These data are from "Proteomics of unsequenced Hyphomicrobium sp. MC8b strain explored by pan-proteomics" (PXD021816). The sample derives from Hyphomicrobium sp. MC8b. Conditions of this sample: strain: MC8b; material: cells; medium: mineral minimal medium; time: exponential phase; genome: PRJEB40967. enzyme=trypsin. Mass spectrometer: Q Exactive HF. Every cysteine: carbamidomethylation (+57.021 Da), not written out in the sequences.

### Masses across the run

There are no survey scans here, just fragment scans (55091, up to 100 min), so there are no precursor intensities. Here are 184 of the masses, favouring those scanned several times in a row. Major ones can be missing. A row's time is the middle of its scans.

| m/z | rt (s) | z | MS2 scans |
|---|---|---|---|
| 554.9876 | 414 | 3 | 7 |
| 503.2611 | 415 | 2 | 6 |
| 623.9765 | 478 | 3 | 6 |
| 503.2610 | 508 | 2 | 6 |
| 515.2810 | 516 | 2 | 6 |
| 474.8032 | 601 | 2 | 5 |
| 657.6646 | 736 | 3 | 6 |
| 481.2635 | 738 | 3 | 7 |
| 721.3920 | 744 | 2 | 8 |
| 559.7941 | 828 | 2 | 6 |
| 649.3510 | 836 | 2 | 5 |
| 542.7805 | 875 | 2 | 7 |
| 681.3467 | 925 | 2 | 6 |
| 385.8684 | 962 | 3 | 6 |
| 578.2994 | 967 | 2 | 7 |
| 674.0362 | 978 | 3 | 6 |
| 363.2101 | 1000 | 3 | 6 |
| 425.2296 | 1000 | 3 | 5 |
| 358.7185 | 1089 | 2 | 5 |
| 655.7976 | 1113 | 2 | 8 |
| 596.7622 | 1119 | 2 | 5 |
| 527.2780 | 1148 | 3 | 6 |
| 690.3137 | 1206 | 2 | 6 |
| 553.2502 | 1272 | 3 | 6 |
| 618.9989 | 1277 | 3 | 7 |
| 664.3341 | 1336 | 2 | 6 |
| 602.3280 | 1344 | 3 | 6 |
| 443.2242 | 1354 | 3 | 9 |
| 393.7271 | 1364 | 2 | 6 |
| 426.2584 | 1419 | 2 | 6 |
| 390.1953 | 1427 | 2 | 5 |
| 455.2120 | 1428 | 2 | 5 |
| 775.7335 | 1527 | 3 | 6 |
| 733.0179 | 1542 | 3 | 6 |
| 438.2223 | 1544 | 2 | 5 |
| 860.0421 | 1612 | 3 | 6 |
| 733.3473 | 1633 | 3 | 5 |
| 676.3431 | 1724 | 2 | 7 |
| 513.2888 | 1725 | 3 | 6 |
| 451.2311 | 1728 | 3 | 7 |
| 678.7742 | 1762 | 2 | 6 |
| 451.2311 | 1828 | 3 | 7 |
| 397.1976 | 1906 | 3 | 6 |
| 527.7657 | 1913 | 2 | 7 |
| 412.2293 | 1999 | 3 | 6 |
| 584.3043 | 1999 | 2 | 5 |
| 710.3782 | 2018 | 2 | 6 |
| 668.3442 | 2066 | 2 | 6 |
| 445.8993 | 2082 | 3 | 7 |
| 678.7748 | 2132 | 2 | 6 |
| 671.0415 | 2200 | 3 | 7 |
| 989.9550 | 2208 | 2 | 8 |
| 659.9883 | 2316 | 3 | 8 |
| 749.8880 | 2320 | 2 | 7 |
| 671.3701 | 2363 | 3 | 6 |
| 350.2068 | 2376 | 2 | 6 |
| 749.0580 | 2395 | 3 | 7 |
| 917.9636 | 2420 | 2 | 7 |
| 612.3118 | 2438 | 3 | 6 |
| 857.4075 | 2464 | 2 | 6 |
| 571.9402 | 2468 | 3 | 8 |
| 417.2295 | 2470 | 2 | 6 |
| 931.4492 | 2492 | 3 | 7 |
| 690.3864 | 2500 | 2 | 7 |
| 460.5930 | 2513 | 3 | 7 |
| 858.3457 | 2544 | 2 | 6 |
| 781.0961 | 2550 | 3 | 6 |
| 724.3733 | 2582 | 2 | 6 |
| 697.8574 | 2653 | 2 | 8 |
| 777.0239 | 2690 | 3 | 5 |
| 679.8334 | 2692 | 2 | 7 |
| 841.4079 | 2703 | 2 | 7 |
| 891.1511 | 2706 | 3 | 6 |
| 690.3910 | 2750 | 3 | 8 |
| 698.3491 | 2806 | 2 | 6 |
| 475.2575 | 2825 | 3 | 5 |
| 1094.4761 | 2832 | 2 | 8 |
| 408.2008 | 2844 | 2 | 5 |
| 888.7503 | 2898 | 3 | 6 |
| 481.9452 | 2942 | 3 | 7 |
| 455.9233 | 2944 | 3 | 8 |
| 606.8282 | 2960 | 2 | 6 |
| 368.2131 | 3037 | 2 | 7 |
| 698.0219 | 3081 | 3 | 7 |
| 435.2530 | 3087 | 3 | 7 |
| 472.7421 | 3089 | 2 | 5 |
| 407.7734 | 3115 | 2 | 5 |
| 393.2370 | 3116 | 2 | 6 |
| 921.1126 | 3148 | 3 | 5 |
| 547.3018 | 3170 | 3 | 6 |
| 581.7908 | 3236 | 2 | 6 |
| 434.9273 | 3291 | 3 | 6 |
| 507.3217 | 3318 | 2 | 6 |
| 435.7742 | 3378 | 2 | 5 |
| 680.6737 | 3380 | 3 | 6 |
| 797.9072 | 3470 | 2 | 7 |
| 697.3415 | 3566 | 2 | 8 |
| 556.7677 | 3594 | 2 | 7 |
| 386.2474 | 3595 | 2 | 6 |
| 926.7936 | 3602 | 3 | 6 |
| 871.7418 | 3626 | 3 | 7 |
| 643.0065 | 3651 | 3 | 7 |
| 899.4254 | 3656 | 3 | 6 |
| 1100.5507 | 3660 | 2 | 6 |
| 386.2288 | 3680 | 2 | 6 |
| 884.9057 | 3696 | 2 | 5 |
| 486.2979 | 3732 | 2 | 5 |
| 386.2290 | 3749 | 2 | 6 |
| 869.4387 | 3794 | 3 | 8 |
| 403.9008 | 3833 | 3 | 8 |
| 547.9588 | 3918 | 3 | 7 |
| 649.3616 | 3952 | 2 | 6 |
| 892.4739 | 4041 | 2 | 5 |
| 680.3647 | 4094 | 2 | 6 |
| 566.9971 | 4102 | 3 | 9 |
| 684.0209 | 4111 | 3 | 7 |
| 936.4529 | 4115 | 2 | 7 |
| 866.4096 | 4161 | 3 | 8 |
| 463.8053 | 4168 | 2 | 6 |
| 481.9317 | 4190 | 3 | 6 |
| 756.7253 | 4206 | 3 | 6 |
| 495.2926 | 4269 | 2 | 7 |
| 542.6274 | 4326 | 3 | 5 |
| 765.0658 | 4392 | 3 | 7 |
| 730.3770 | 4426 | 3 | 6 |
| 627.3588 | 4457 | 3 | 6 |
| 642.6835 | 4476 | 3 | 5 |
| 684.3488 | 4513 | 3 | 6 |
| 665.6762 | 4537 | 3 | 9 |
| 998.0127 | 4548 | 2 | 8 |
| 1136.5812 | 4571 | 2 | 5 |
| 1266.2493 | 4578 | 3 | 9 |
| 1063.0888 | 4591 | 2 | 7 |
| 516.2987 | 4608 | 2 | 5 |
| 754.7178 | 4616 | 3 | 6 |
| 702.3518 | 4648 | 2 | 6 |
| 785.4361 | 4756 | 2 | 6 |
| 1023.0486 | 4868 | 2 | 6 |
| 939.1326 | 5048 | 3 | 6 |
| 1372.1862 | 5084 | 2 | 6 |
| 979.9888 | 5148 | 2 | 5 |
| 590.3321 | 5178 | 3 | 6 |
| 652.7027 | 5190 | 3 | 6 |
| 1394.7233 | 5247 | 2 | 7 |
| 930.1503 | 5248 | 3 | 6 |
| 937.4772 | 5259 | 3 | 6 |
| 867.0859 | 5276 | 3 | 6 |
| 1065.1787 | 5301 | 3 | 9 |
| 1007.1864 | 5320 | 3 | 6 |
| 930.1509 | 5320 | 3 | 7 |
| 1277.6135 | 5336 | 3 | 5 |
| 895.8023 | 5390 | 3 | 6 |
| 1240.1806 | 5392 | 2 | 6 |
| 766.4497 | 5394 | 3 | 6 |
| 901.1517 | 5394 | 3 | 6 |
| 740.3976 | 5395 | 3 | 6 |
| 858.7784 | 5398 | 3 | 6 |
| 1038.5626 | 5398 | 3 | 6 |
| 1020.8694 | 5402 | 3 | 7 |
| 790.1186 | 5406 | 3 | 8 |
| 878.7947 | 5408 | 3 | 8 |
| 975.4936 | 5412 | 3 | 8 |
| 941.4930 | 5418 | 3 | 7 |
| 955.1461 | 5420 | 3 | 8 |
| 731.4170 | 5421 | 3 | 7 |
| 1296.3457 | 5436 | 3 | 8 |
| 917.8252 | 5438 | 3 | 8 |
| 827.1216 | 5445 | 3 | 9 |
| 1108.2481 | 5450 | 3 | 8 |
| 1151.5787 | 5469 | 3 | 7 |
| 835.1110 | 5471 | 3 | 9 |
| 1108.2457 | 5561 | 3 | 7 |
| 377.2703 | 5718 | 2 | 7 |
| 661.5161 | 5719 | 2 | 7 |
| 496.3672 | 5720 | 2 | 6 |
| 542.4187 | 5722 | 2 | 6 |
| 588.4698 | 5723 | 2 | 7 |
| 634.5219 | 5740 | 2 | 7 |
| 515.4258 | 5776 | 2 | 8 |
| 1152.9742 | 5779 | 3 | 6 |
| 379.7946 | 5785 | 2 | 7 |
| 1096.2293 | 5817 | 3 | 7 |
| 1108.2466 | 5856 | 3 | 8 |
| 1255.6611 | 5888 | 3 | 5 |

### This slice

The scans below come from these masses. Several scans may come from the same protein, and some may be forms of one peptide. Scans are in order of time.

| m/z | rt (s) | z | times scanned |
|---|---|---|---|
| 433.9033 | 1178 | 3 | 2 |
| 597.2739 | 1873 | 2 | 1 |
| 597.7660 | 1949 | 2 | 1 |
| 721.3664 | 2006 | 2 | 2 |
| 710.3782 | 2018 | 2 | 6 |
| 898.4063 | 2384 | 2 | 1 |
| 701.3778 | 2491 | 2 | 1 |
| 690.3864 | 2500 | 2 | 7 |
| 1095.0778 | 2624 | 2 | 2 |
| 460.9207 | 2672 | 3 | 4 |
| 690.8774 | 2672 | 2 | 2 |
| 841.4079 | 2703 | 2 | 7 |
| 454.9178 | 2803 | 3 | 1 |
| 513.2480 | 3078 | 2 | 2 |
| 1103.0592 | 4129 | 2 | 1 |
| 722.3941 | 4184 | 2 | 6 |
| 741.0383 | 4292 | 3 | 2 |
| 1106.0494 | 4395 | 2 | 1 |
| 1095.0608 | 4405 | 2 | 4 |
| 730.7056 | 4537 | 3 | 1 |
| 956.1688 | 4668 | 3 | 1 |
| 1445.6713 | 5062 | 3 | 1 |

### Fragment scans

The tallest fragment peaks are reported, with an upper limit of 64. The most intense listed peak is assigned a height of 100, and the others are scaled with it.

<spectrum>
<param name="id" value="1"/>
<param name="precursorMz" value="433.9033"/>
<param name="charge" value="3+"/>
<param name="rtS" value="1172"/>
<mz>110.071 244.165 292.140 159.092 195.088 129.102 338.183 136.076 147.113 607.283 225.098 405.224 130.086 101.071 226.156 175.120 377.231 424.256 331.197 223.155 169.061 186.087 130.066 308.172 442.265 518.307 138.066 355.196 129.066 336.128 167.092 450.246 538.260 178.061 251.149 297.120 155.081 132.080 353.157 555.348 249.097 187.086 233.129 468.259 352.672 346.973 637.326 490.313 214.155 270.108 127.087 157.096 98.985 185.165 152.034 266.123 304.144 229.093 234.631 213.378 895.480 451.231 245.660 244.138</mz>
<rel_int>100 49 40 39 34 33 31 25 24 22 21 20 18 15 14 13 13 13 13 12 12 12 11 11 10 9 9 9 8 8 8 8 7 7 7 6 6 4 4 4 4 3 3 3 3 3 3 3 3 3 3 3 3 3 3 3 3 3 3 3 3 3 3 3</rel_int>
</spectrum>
Candidate peptides: {"PGHILWQHSPK": "secure"}
Explained peaks: imm(H) 110.071; y2 244.165; b3 292.140; imm(W) 159.092; int GH 195.088; y1-H2O 129.102; y1 147.113; int HS 225.098; b4 405.224; y1-NH3 130.086; imm(Q) 101.071; y2-H2O 226.156; a4 377.231; y3 331.197; int HI-CO 223.155; int GHI 308.172; b5 518.307; int GH-CO 167.092; y4-H2O 450.246; int HI 251.149; b2 155.081; int QHS 353.157; y4 468.259; a5 490.313; a2 127.087; y3-H2O++ 157.096; int QH 266.123; y4++ 234.631; y7 895.480; y4-NH3 451.231

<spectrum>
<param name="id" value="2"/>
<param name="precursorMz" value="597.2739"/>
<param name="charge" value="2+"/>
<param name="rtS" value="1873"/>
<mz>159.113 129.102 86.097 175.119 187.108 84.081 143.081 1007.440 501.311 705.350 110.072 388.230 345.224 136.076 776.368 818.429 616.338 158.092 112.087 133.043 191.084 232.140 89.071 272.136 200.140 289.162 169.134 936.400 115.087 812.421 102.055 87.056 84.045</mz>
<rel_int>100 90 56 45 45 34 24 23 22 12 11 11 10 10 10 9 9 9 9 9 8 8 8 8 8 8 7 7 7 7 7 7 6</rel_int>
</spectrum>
Candidate peptides: {"SVACCDLVNR": "secure"}
Explained peaks: a2 159.113; imm(L/I) 86.097; y1 175.119; b2 187.108; y8 1007.440; y4 501.311; y3 388.230; y6 776.368; y5 616.338; y1-NH3 158.092; imm(R-NH3) 112.087; imm(C(cam)) 133.043; y2-NH3 272.136; y2 289.162; y7 936.400; imm(N) 87.056

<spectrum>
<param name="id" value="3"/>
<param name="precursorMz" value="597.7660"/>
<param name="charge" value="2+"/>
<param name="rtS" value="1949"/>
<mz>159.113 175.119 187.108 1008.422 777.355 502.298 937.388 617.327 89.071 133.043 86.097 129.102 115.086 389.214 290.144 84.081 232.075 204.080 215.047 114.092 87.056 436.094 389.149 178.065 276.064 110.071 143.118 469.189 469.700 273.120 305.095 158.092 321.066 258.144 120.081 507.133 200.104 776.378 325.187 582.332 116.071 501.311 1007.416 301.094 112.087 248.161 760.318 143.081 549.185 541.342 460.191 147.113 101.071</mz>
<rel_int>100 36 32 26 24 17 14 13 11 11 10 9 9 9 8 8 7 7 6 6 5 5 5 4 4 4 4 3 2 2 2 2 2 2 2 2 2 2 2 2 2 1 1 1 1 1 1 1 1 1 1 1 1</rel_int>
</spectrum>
Relative to scan 2, this peptide measures about 0.98 Da heavier. Recurring here: that scan's b2 and y1. Shifted by that mass: scan 2's y2 to 290.144, y3 to 389.214, y4 to 502.298, y5 to 617.327, y6 to 777.355.
Candidate peptides: {"SVACCDLVN(deam)R": "secure"}
Explained peaks: a2 159.113; y1 175.119; b2 187.108; y8 1008.422; y6 777.355; y4 502.298; y7 937.388; y5 617.327; imm(C(cam)) 133.043; imm(L/I) 86.097; y3 389.214; y2 290.144; int AC 232.075; int AC-CO 204.080; int CCD 436.094; int CDL 389.149; int CD 276.064; y2-NH3 273.120; y1-NH3 158.092; int CC 321.066; b3 258.144; int ACCD 507.133; imm(R-NH3) 112.087; y7-H2O++ 460.191

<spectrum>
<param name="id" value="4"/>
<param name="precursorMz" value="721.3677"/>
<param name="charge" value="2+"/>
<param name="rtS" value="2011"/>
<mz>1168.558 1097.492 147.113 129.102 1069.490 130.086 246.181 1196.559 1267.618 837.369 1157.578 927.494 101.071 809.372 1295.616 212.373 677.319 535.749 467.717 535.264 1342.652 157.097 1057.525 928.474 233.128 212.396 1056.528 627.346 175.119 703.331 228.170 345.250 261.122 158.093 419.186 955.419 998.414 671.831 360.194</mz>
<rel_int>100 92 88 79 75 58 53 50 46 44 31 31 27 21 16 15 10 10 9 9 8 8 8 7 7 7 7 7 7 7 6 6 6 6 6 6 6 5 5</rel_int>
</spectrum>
Candidate peptides: {"VGQTETQAPYVVK plus a sodium ion in place of a proton (+21.982 Da), site not determined": "probable"}
Explained peaks: a11 1168.558; b10 1097.492; y1 147.113; a2 129.102; a10 1069.490; y1-NH3 130.086; y2 246.181; b11 1196.559; y11-H2O 1267.618; b8 837.369; y10 1157.578; imm(Q) 101.071; a8 809.372; b12 1295.616; y12 1342.652; b2 157.097; y9 13C 1057.525; int PY-CO 233.128; y9 1056.528; y2-H2O 228.170; y3 345.250; int PY 261.122; y12++ 671.831; int PYV 360.194

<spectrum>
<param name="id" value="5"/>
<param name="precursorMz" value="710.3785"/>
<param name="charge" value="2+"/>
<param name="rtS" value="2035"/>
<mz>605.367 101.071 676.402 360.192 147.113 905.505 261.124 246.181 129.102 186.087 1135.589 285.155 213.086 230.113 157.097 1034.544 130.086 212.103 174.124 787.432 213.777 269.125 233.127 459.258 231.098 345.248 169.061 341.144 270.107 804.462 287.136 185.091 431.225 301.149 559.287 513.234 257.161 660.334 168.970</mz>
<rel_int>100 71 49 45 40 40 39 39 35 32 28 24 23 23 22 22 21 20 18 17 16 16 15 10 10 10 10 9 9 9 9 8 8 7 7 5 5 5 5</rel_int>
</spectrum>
Relative to scan 4, the neutral mass is about 21.98 Da lighter. Recurring here: scan 4's b2, y1, y2 and y3. Shifted by that mass: scan 4's y9 to 1034.544, y10 to 1135.589.
Candidate peptides: {"VGQTETQAPYVVK": "secure"}
Explained peaks: y5 605.367; imm(Q) 101.071; y6 676.402; int PYV 360.192; y1 147.113; y8 905.505; int PY 261.124; y2 246.181; a2 129.102; int GQ 186.087; y10 1135.589; b3 285.155; int TE-H2O 213.086; int QT 230.113; b2 157.097; y9 1034.544; y1-NH3 130.086; int QT-H2O 212.103; y7-NH3 787.432; int GQT-H2O 269.125; int PY-CO 233.127; int PYVV 459.258; int TE 231.098; y3 345.248; y7 804.462; int GQT 287.136; int APYV 431.225; int TQA 301.149; a3 257.161

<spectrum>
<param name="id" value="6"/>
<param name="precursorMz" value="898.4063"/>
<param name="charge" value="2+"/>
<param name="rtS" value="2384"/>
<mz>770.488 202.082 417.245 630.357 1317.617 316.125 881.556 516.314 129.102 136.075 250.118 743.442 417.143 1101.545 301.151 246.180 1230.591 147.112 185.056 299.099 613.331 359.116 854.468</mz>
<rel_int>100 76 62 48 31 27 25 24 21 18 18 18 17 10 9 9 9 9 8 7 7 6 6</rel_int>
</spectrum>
Candidate peptides: {"SNNYSEDDQINVGNVK": "secure"}
Explained peaks: b2 202.082; y4 417.245; y6 630.357; y12 1317.617; b3 316.125; y5 516.314; y1-H2O 129.102; imm(Y) 136.075; y7 743.442; y10 1101.545; y2 246.180; y11 1230.591; y1 147.112; b2-NH3 185.056; b3-NH3 299.099; y6-NH3 613.331; y8-NH3 854.468

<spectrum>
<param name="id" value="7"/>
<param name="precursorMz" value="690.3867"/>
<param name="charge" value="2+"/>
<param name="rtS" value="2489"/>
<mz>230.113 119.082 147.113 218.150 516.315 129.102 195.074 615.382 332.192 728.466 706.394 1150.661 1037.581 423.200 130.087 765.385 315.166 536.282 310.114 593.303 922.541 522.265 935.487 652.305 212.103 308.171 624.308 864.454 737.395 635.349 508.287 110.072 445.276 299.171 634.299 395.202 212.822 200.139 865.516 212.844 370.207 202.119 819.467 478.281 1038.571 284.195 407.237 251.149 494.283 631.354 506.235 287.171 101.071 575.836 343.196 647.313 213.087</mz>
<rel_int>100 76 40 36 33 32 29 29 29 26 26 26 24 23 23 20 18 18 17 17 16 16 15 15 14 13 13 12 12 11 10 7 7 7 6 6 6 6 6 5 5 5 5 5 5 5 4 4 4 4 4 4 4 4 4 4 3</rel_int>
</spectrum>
Candidate peptides: {"TQLDGHLVALNAK": "secure"}
Explained peaks: b2 230.113; y1 147.113; y2 218.150; y5 516.315; y1-H2O 129.102; y6 615.382; y3 332.192; y7 728.466; y11 1150.661; y10 1037.581; int LDGH 423.200; y1-NH3 130.087; b7 765.385; y3-NH3 315.166; int DGH 310.114; y9 922.541; b9 935.487; b6 652.305; b2-H2O 212.103; int GHL 308.171; a6 624.308; b8 864.454; a7 737.395; imm(H) 110.072; y4 445.276; int ALN 299.171; b6-H2O 634.299; y2-H2O 200.139; y8 865.516; int ALNA 370.207; a2 202.119; int LVA 284.195; int GHLV 407.237; int HL 251.149; y12-NH3++ 631.354; imm(Q) 101.071; y11++ 575.836; b3 343.196; b2-NH3 213.087

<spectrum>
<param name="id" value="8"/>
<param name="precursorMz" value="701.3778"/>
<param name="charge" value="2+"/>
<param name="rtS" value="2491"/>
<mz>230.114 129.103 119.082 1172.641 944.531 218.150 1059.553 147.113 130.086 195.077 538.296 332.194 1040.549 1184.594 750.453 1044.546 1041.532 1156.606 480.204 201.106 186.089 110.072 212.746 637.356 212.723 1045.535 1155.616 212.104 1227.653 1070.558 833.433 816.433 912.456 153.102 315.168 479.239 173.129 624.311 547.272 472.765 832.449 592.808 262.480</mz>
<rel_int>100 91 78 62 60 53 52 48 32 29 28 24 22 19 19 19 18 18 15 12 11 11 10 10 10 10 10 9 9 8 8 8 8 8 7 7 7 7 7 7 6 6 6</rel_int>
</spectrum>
Candidate peptides: unknown

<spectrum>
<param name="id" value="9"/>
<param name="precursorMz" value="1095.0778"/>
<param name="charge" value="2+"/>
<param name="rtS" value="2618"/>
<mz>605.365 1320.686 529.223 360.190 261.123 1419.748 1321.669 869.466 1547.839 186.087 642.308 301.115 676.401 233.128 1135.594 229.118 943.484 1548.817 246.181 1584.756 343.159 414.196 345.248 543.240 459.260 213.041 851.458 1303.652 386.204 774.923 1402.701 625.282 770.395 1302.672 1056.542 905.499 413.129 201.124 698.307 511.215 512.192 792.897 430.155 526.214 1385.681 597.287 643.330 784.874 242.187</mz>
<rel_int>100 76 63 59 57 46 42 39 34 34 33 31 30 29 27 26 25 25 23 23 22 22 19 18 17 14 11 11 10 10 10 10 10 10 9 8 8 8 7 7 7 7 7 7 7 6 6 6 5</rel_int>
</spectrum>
Compared with scan 5, this peptide measures about 769.40 Da heavier. The peaks in common include scan 5's y2, y3, y5, y6, y8 and y10.
Candidate peptides: {"VENADIKVGQTETQAPYVVK": "secure"}
Explained peaks: y5 605.365; y12 1320.686; b5 529.223; int PYV 360.190; int PY 261.123; y13 1419.748; b8 869.466; y14 1547.839; int NA 186.087; b6 642.308; int NAD 301.115; y6 676.401; int PY-CO 233.128; y10 1135.594; b2 229.118; y2 246.181; b15 1584.756; b3 343.159; b4 414.196; y3 345.248; int PYVV 459.260; b8-H2O 851.458; y12-NH3 1303.652; a4 386.204; y13-NH3 1402.701; b6-NH3 625.282; b7 770.395; y12-H2O 1302.672; y8 905.499; a2 201.124; b5-H2O 511.215; b5-NH3 512.192; b15++ 792.897; int ENAD 430.155; b13 1385.681; int IK 242.187

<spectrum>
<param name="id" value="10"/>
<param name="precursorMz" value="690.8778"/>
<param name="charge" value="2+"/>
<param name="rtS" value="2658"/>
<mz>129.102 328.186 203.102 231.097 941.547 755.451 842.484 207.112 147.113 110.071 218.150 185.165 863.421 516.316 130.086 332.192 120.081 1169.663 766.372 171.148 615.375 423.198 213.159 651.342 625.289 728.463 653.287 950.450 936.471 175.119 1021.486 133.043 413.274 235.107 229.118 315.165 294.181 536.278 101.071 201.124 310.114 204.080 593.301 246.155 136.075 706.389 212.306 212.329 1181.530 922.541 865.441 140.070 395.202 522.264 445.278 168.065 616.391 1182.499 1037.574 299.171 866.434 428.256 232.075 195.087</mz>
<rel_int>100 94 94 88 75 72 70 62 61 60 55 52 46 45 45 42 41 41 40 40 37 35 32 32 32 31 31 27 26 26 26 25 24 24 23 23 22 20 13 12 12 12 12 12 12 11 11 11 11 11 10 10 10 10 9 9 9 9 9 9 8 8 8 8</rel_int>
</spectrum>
Compared with scan 7, this peptide measures about 0.98 Da heavier. Recurring here: scan 7's y2, y3, y4, y5, y6, y7, y9 and y10. Shifted by that mass: scan 7's b2 to 231.097, b6 to 653.287, b7 to 766.372, b8 to 865.441, b9 to 936.471.
Candidate peptides: {"TQ(deam)LDGHLVALNAK": "secure"}
Explained peaks: y1-H2O 129.102; a2 203.102; b2 231.097; y1 147.113; imm(H) 110.071; y2 218.150; y5 516.316; y1-NH3 130.086; y3 332.192; b7 766.372; y6 615.375; int LDGH 423.198; a6 625.289; y7 728.463; b6 653.287; b9 936.471; y3-NH3 315.165; y2-NH3 201.124; int DGH 310.114; y9 922.541; b8 865.441; y4 445.278; y10 1037.574; int ALN 299.171

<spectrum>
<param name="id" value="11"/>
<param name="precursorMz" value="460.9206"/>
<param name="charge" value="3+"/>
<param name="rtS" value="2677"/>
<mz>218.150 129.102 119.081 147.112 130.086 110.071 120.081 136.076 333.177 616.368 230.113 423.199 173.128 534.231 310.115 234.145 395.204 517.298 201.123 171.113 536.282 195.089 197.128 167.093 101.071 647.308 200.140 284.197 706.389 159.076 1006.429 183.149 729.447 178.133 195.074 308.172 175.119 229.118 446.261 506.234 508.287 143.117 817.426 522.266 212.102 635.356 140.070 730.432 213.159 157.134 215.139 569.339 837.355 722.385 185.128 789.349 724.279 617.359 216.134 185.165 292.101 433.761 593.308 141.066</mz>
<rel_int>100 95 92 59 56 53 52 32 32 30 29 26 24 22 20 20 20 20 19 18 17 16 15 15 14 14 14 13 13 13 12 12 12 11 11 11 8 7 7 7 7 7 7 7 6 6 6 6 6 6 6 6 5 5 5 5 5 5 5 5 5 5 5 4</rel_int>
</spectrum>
Against scan 7, the neutral mass is about 0.98 Da heavier. Shared peaks include scan 7's b2, y1 and y2. Shifted by that mass: scan 7's y3 to 333.177, y4 to 446.261, y5 to 517.298, y6 to 616.368, y7 to 729.447.
Candidate peptides: {"TQLDGHLVALN(deam)AK": "secure"}
Explained peaks: y2 218.150; y1-H2O 129.102; y1 147.112; y1-NH3 130.086; imm(H) 110.071; y3 333.177; y6 616.368; b2 230.113; int LDGH 423.199; int DGH 310.115; y5 517.298; y2-NH3 201.123; y3++ 167.093; imm(Q) 101.071; y2-H2O 200.140; int LVA 284.197; y7 729.447; int GHL 308.172; y4 446.261; b2-H2O 212.102; y8++ 433.761

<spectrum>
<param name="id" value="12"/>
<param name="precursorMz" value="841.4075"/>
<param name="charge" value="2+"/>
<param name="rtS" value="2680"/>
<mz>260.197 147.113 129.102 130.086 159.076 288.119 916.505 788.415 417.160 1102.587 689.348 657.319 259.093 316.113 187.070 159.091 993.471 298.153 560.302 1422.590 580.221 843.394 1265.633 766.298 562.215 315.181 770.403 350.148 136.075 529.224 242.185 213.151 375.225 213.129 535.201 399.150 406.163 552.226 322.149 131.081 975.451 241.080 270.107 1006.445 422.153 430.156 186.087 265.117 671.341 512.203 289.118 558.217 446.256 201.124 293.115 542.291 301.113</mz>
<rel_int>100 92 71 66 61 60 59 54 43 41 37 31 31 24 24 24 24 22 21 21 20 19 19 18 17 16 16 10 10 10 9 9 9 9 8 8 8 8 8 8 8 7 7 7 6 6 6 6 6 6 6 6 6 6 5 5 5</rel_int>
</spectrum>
Candidate peptides: no reliable match

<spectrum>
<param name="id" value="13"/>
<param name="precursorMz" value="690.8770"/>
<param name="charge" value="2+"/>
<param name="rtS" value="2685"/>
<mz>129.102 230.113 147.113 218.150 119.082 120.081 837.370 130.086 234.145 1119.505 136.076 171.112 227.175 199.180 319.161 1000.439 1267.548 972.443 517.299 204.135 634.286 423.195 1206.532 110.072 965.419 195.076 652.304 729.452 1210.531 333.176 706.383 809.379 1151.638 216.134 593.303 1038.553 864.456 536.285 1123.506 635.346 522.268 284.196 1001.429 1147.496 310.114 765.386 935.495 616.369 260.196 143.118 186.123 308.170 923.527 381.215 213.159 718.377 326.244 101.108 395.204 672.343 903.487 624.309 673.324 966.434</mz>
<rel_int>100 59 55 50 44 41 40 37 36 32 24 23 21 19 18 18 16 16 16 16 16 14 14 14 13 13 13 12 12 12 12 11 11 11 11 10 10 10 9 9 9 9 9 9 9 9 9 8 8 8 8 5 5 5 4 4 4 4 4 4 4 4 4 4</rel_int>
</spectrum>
The same neutral mass as scan 11, in a different charge state and at about the same time. Recurring here: scan 11's b2, y1, y2, y3, y5, y6 and y7.
Candidate peptides: {"TQLDGHLVALN(deam)AK": "secure"}
Explained peaks: y1-H2O 129.102; b2 230.113; y1 147.113; y2 218.150; y1-NH3 130.086; y5 517.299; b6-H2O 634.286; int LDGH 423.195; imm(H) 110.072; b6 652.304; y7 729.452; y3 333.176; y11 1151.638; y10 1038.553; b8 864.456; int LVA 284.196; int DGH 310.114; b7 765.386; b9 935.495; y6 616.369; int GHL 308.170; y9 923.527; imm(K) 101.108; a6 624.309

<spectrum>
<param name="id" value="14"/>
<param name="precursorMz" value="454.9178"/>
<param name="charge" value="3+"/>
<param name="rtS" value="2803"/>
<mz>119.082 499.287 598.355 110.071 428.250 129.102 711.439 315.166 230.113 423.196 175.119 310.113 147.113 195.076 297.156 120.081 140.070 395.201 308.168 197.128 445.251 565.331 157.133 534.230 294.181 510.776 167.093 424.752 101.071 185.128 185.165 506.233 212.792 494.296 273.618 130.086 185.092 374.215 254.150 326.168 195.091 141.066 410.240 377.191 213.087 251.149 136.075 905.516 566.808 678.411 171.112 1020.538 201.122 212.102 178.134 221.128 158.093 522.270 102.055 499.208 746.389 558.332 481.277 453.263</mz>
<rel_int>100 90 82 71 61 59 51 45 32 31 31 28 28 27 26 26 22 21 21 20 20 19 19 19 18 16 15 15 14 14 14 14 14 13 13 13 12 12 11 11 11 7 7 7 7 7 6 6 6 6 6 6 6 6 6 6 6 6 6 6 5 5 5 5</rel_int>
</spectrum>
Against scan 7, this peptide measures about 17.03 Da lighter. Recurring here: that scan's b2 and y1. Moved by the same mass: that scan's y3 to 315.166, y4 to 428.250, y5 to 499.287, y6 to 598.355, y7 to 711.439.
Candidate peptides: {"TQLDGHLVALN(-nh3)AK": "favoured"}
Explained peaks: y5 499.287; y6 598.355; imm(H) 110.071; y4 428.250; y1-H2O 129.102; y7 711.439; y3 315.166; b2 230.113; int LDGH 423.196; int DGH 310.113; y1 147.113; y3-H2O 297.156; int AL-CO 157.133; y10++ 510.776; y8++ 424.752; imm(Q) 101.071; int AL 185.128; y1-NH3 130.086; b3-NH3 326.168; y4-H2O 410.240; b2-NH3 213.087; int HL 251.149; y9 905.516; int VA 171.112; y10 1020.538; y2-NH3 201.122; b2-H2O 212.102; y9++ 453.263

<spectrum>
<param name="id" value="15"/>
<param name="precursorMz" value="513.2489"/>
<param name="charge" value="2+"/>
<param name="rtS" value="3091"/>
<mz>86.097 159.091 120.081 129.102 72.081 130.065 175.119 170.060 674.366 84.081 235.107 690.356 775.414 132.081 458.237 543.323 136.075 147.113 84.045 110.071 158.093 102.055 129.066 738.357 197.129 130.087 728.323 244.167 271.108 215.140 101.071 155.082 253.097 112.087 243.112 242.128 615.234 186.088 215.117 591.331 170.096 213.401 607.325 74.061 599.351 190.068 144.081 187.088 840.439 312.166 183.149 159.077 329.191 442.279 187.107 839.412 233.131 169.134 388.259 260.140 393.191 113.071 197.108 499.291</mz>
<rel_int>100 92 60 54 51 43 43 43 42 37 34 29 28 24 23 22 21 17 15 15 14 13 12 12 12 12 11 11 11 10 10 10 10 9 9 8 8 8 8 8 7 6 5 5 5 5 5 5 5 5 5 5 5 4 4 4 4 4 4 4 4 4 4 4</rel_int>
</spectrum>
Candidate peptides: {"WTMTIM(ox)AR": "probable", "WTM(ox)TIMAR": "outside chance"}
The site of the modification is ambiguous.
Explained peaks (best match): imm(L/I) 86.097; imm(W) 159.091; y1 175.119; y6-CH4SO 674.366; y7-CH4SO 775.414; y5-CH4SO 543.323; y1-NH3 158.093; y6 738.357; imm(R-NH3) 112.087; y5 607.325; imm(T) 74.061; y3-CH4SO 329.191; y4-CH4SO 442.279; y7 839.412; a2 260.140; y3 393.191

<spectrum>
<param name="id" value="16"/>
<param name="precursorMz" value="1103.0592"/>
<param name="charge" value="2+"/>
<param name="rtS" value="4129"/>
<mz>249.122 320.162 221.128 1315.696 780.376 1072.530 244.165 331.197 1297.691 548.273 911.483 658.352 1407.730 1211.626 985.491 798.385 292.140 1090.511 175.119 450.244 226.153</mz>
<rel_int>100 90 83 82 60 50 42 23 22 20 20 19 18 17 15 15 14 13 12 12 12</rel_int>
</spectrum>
Candidate peptides: {"TFALDLNDPGHILW(ox)QHSPK": "outside chance", "TFALDLNDPGHILWQH(ox)SPK": "outside chance"}
The site of the modification is ambiguous.
Explained peaks (best match): b2 249.122; b3 320.162; a2 221.128; y11 1315.696; y6-H2O 780.376; y2 244.165; y3 331.197; y11-H2O 1297.691; b5 548.273; y7 911.483; y11++ 658.352; b13 1407.730; y6 798.385; int PGH 292.140; y4-H2O 450.244

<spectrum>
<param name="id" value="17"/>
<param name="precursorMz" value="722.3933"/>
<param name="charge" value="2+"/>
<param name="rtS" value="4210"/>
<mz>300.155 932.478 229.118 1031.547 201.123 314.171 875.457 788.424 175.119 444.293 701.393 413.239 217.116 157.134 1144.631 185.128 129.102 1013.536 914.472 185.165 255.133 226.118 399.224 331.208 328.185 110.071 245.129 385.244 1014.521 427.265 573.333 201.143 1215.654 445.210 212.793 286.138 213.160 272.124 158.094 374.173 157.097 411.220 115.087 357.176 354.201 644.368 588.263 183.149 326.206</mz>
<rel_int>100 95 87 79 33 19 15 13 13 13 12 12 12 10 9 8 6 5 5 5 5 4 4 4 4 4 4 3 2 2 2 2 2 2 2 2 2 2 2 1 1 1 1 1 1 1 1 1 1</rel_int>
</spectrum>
Candidate peptides: {"DIAIVGSSGAELGVR": "uncertain", "DLAIVGSSGAELGVR": "uncertain"}
Leucine and isoleucine cannot be told apart here.
Explained peaks (best match): b3 300.155; y10 932.478; b2 229.118; y11 1031.547; a2 201.123; int AEL 314.171; y9 875.457; y8 788.424; y1 175.119; y4 444.293; y7 701.393; b4 413.239; int IA-CO 157.134; y12 1144.631; int IA 185.128; int VG-CO 129.102; y11-H2O 1013.536; y10-H2O 914.472; int IV-CO 185.165; int ELGV 399.224; y3 331.208; a4 385.244; y11-NH3 1014.521; y4-NH3 427.265; y5 573.333; int IV 213.160; y1-NH3 158.094; int VG 157.097; y6 644.368

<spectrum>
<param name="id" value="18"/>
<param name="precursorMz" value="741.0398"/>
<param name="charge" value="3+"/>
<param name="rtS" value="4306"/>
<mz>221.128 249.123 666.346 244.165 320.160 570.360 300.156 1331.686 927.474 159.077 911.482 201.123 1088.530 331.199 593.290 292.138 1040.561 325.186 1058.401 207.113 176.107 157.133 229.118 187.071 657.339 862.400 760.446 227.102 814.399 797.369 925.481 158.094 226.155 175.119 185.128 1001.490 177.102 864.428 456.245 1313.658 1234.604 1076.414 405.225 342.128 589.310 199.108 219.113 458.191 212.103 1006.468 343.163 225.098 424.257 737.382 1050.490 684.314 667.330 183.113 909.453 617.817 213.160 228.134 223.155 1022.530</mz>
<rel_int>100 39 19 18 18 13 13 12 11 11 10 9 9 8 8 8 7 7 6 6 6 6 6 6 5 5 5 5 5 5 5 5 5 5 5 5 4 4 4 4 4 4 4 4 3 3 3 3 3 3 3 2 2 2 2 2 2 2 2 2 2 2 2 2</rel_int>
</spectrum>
Candidate peptides: {"TFALDLNDPGHILW(diox)QHSPK": "probable"}
Explained peaks: a2 221.128; b2 249.123; y11++ 666.346; y2 244.165; b3 320.160; int ALD 300.156; y11 1331.686; y7 927.474; int LD-CO 201.123; y3 331.199; int PGH 292.138; y8 1040.561; int AL-CO 157.133; int LD 229.118; y11-H2O++ 657.339; y2-H2O 226.155; int AL 185.128; int LDLN 456.245; int PGHI 405.225; y9++ 589.310; int FA 219.113; int DLND 458.191; int DLN 343.163; int HS 225.098; y7-H2O 909.453; y10++ 617.817; int LN 228.134; y8-H2O 1022.530

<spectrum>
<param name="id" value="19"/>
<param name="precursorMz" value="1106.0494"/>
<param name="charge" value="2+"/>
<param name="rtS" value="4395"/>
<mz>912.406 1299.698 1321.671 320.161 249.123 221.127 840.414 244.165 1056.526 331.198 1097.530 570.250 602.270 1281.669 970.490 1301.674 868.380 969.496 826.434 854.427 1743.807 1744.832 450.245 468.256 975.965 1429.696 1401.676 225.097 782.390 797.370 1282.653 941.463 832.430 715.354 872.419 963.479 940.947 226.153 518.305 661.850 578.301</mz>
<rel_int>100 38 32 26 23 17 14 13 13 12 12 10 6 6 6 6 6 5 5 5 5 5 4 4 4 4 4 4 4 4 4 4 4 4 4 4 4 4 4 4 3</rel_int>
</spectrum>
Compared with scan 18, this peptide measures about 10.01 Da lighter. Recurring here: scan 18's b2, b3, y2 and y3.
Candidate peptides: {"TFALDLNDPGHILWQHSPK and a sodium ion in place of a proton (+21.982 Da), position not fixed by the fragments": "probable"}
Explained peaks: b8 912.406; y11 1299.698; b3 320.161; b2 249.123; a2 221.127; y2 244.165; y3 331.198; prec-NH3++ 1097.530; b5 570.250; b11++ 602.270; y11-H2O 1281.669; b15 1743.807; y4-H2O 450.245; y4 468.256; b17-NH3++ 975.965; b13 1429.696; int HS 225.097; y6 782.390; b7 797.370; y11-NH3 1282.653; b13++ 715.354; b15++ 872.419; b16++ 940.947; y2-H2O 226.153; int PGHIL 518.305; y5-H2O 578.301

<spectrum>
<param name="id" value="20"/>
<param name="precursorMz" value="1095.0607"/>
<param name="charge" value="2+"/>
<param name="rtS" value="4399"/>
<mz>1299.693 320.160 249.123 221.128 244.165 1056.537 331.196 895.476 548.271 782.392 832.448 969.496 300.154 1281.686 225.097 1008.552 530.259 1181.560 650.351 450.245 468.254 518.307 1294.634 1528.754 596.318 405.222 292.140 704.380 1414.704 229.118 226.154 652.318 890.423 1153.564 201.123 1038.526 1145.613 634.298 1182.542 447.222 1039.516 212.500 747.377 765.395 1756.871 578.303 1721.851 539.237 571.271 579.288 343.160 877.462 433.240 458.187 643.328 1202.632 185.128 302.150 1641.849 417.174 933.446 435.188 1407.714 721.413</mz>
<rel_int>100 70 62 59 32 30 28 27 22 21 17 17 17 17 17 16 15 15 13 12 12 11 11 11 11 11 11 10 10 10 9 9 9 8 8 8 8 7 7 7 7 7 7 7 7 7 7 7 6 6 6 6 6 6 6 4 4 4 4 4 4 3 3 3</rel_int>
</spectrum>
Compared with scan 19, this peptide measures about 21.98 Da lighter. Recurring here: that scan's b2, b3, y2, y3, y4, y6 and y11. Moved by the same mass: that scan's b5 to 548.271, b8 to 890.423, b13 to 1407.714, b15 to 1721.851.
Candidate peptides: {"TFALDLNDPGHILWQHSPK": "secure"}
Explained peaks: y11 1299.693; b3 320.160; b2 249.123; a2 221.128; y2 244.165; y3 331.196; y7 895.476; b5 548.271; y6 782.392; int ALD 300.154; y11-H2O 1281.686; int HS 225.097; y8 1008.552; b5-H2O 530.259; b11 1181.560; y11++ 650.351; y4-H2O 450.245; y4 468.254; int PGHIL 518.307; b12 1294.634; y13 1528.754; y5 596.318; int PGHI 405.222; int PGH 292.140; y12 1414.704; int LD 229.118; y2-H2O 226.154; b8 890.423; a11 1153.564; int LD-CO 201.123; y9 1145.613; int FALD 447.222; y15 1756.871; y5-H2O 578.303; b15 1721.851; int WQHS 539.237; y5-NH3 579.288; int DLN 343.160; y7-H2O 877.462; b4 433.240; int DLND 458.187; y10 1202.632; int AL 185.128; b3-H2O 302.150; y14 1641.849; b13 1407.714

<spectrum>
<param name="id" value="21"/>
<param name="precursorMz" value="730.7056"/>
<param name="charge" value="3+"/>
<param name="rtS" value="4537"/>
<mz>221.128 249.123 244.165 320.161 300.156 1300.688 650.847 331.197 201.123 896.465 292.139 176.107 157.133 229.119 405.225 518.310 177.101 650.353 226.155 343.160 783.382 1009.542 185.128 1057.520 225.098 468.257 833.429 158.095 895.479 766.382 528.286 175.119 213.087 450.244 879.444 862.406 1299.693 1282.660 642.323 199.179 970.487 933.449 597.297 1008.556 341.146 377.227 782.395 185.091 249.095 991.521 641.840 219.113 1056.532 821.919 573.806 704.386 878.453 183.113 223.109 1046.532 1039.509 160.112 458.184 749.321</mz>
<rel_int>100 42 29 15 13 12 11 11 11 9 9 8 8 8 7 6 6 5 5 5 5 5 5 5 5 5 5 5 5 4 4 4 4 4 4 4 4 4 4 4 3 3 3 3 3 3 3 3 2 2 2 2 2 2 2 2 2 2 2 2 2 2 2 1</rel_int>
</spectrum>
Compared with scan 20, this peptide measures about 0.99 Da heavier. Recurring here: that scan's b2, b3, y2, y3 and y4. Shifted by that mass: scan 20's y5 to 597.297, y6 to 783.382, y7 to 896.465, y8 to 1009.542, y11 to 1300.688.
Candidate peptides: {"TFALDLNDPGHILWQ(deam)HSPK": "secure"}
Explained peaks: a2 221.128; b2 249.123; y2 244.165; b3 320.161; int ALD 300.156; y11 1300.688; y11++ 650.847; y3 331.197; int LD-CO 201.123; y7 896.465; int PGH 292.139; int AL-CO 157.133; int LD 229.119; int PGHI 405.225; int PGHIL 518.310; y2-H2O 226.155; int DLN 343.160; y6 783.382; y8 1009.542; int AL 185.128; int HS 225.098; y4 468.257; int DP 213.087; y4-H2O 450.244; y15++ 879.444; y11-H2O 1282.660; y11-NH3++ 642.323; y5 597.297; int SP 185.091; y8-H2O 991.521; y11-H2O++ 641.840; int FA 219.113; y14++ 821.919; y9++ 573.806; int PGHILW 704.386; y7-H2O 878.453

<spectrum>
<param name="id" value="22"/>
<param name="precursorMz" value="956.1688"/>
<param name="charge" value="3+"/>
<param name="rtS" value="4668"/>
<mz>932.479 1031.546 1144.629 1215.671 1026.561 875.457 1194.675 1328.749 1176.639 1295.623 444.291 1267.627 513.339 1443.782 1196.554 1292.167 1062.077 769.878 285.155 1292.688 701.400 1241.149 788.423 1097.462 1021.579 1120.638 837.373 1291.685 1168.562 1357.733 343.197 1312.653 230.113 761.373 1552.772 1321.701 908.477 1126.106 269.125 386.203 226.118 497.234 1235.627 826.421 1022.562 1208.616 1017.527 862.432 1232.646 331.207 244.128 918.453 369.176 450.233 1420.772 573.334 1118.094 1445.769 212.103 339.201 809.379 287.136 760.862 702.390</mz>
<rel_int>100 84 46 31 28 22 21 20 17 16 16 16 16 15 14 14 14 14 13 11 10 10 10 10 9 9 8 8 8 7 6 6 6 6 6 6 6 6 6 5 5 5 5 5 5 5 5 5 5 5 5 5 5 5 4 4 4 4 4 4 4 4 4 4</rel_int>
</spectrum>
Candidate peptides: no peptide assigned

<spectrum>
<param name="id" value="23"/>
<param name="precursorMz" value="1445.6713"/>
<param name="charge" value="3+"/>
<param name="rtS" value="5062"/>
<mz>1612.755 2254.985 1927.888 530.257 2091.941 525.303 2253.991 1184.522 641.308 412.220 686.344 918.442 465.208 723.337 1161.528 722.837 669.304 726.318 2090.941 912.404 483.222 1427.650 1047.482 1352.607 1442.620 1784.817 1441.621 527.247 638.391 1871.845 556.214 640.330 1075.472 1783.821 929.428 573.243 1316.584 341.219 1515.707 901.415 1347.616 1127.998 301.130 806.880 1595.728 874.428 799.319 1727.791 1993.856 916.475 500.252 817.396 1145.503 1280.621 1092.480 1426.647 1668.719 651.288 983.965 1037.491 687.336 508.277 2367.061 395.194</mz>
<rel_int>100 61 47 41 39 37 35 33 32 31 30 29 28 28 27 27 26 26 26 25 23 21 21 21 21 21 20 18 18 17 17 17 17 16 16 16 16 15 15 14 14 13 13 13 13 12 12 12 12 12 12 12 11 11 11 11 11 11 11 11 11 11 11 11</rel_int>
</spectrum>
Candidate peptides: {"IGGGTNWGWYAYDP(ox)AVNLIYYGTGNPAPWNETMRPGDNK with an M+3 precursor": "probable"}
Explained peaks: y14 1612.755; y5 530.257; y6 686.344; y8 918.442; y12++ 13C 723.337; y10 1161.528; y12++ 722.837; b7-NH3 669.304; b8-NH3 726.318; b9-NH3 912.404; b6-NH3 483.222; y12-NH3 1427.650; y9 1047.482; b13 13C 1442.620; y16 13C 1784.817; b13 1441.621; b10-NH3 1075.472; y16 1783.821; b9 929.428; int NLI 341.219; y13 1515.707; y8-NH3 901.415; y11 1347.616; int NW 301.130; y14++ 806.880; y14-NH3 1595.728; b6 500.252; y7 817.396; b11-H2O 1145.503; b10 1092.480; y12-H2O 1426.647

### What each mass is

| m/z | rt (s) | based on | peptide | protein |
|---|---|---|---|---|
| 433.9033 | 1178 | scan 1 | PGHILWQHSPK | Methanol dehydrogenase (Cytochrome) large subunit apoprotein (A0A1I7NHC5) |
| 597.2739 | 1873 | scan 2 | SVACCDLVNR | Methanol dehydrogenase (Cytochrome) large subunit apoprotein (A0A1I7NHC5) |
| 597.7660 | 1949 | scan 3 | SVACCDLVN(deam)R | Methanol dehydrogenase (Cytochrome) large subunit apoprotein (A0A1I7NHC5) |
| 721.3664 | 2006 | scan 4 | VGQTETQAPYVVK + a sodium ion in place of a proton (+21.982 Da) (site open) | Methanol dehydrogenase (Cytochrome) large subunit apoprotein (A0A1I7NHC5) |
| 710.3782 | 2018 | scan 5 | VGQTETQAPYVVK | Methanol dehydrogenase (Cytochrome) large subunit apoprotein (A0A1I7NHC5) |
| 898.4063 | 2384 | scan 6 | SNNYSEDDQINVGNVK | Methanol dehydrogenase (Cytochrome) large subunit apoprotein (A0A1I7NHC5) |
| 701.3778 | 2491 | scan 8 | unknown | - |
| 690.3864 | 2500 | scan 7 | TQLDGHLVALNAK | Methanol dehydrogenase (Cytochrome) large subunit apoprotein (A0A1I7NHC5) |
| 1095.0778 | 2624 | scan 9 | VENADIKVGQTETQAPYVVK | Methanol dehydrogenase (Cytochrome) large subunit apoprotein (A0A1I7NHC5) |
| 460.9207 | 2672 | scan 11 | TQLDGHLVALN(deam)AK | Methanol dehydrogenase (Cytochrome) large subunit apoprotein (A0A1I7NHC5) |
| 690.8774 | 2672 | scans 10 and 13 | TQLDGHLVALN(deam)AK | Methanol dehydrogenase (Cytochrome) large subunit apoprotein (A0A1I7NHC5) |
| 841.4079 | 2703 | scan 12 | unknown | - |
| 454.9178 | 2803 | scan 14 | TQLDGHLVALN(-nh3)AK (uncertain) | Methanol dehydrogenase (Cytochrome) large subunit apoprotein (A0A1I7NHC5), if the peptide is right |
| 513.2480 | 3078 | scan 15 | WTMTIM(ox)AR (site uncertain) | Methanol dehydrogenase (Cytochrome) large subunit apoprotein (A0A1I7NHC5) |
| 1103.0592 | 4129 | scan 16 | TFALDLNDPGHILW(ox)QHSPK (only a guess) | Methanol dehydrogenase (Cytochrome) large subunit apoprotein (A0A1I7NHC5), if the peptide is right |
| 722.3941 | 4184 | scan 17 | DIAIVGSSGAELGVR (I or L uncertain) | Methanol dehydrogenase (Cytochrome) large subunit apoprotein (A0A1I7NHC5) |
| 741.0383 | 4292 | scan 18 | TFALDLNDPGHILW(diox)QHSPK | Methanol dehydrogenase (Cytochrome) large subunit apoprotein (A0A1I7NHC5) |
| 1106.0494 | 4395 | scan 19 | TFALDLNDPGHILWQHSPK with a sodium ion in place of a proton (+21.982 Da) (unlocalised) | Methanol dehydrogenase (Cytochrome) large subunit apoprotein (A0A1I7NHC5) |
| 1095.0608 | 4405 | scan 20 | TFALDLNDPGHILWQHSPK | Methanol dehydrogenase (Cytochrome) large subunit apoprotein (A0A1I7NHC5) |
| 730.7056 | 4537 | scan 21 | TFALDLNDPGHILWQ(deam)HSPK | Methanol dehydrogenase (Cytochrome) large subunit apoprotein (A0A1I7NHC5) |
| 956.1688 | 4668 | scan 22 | unknown | - |
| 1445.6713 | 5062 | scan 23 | IGGGTNWGWYAYDP(ox)AVNLIYYGTGNPAPWNETMRPGDNK with an M+3 precursor | Methanol dehydrogenase (Cytochrome) large subunit apoprotein (A0A1I7NHC5) |

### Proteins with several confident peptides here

- Scans 1, 2, 3, 4, 5, 6, 7, 9, 10, 11, 13, 15, 17, 18, 19, 20, 21 and 23: 10 peptides of Methanol dehydrogenase (Cytochrome) large subunit apoprotein (SAMN04488557_2193, A0A1I7NHC5, Hyphomicrobium facile). These scans cover residues 55-70, 107-125, 132-141, 159-171, 179-213 and 269-315 of its 629 residues. Scans 14 and 16 may belong here too.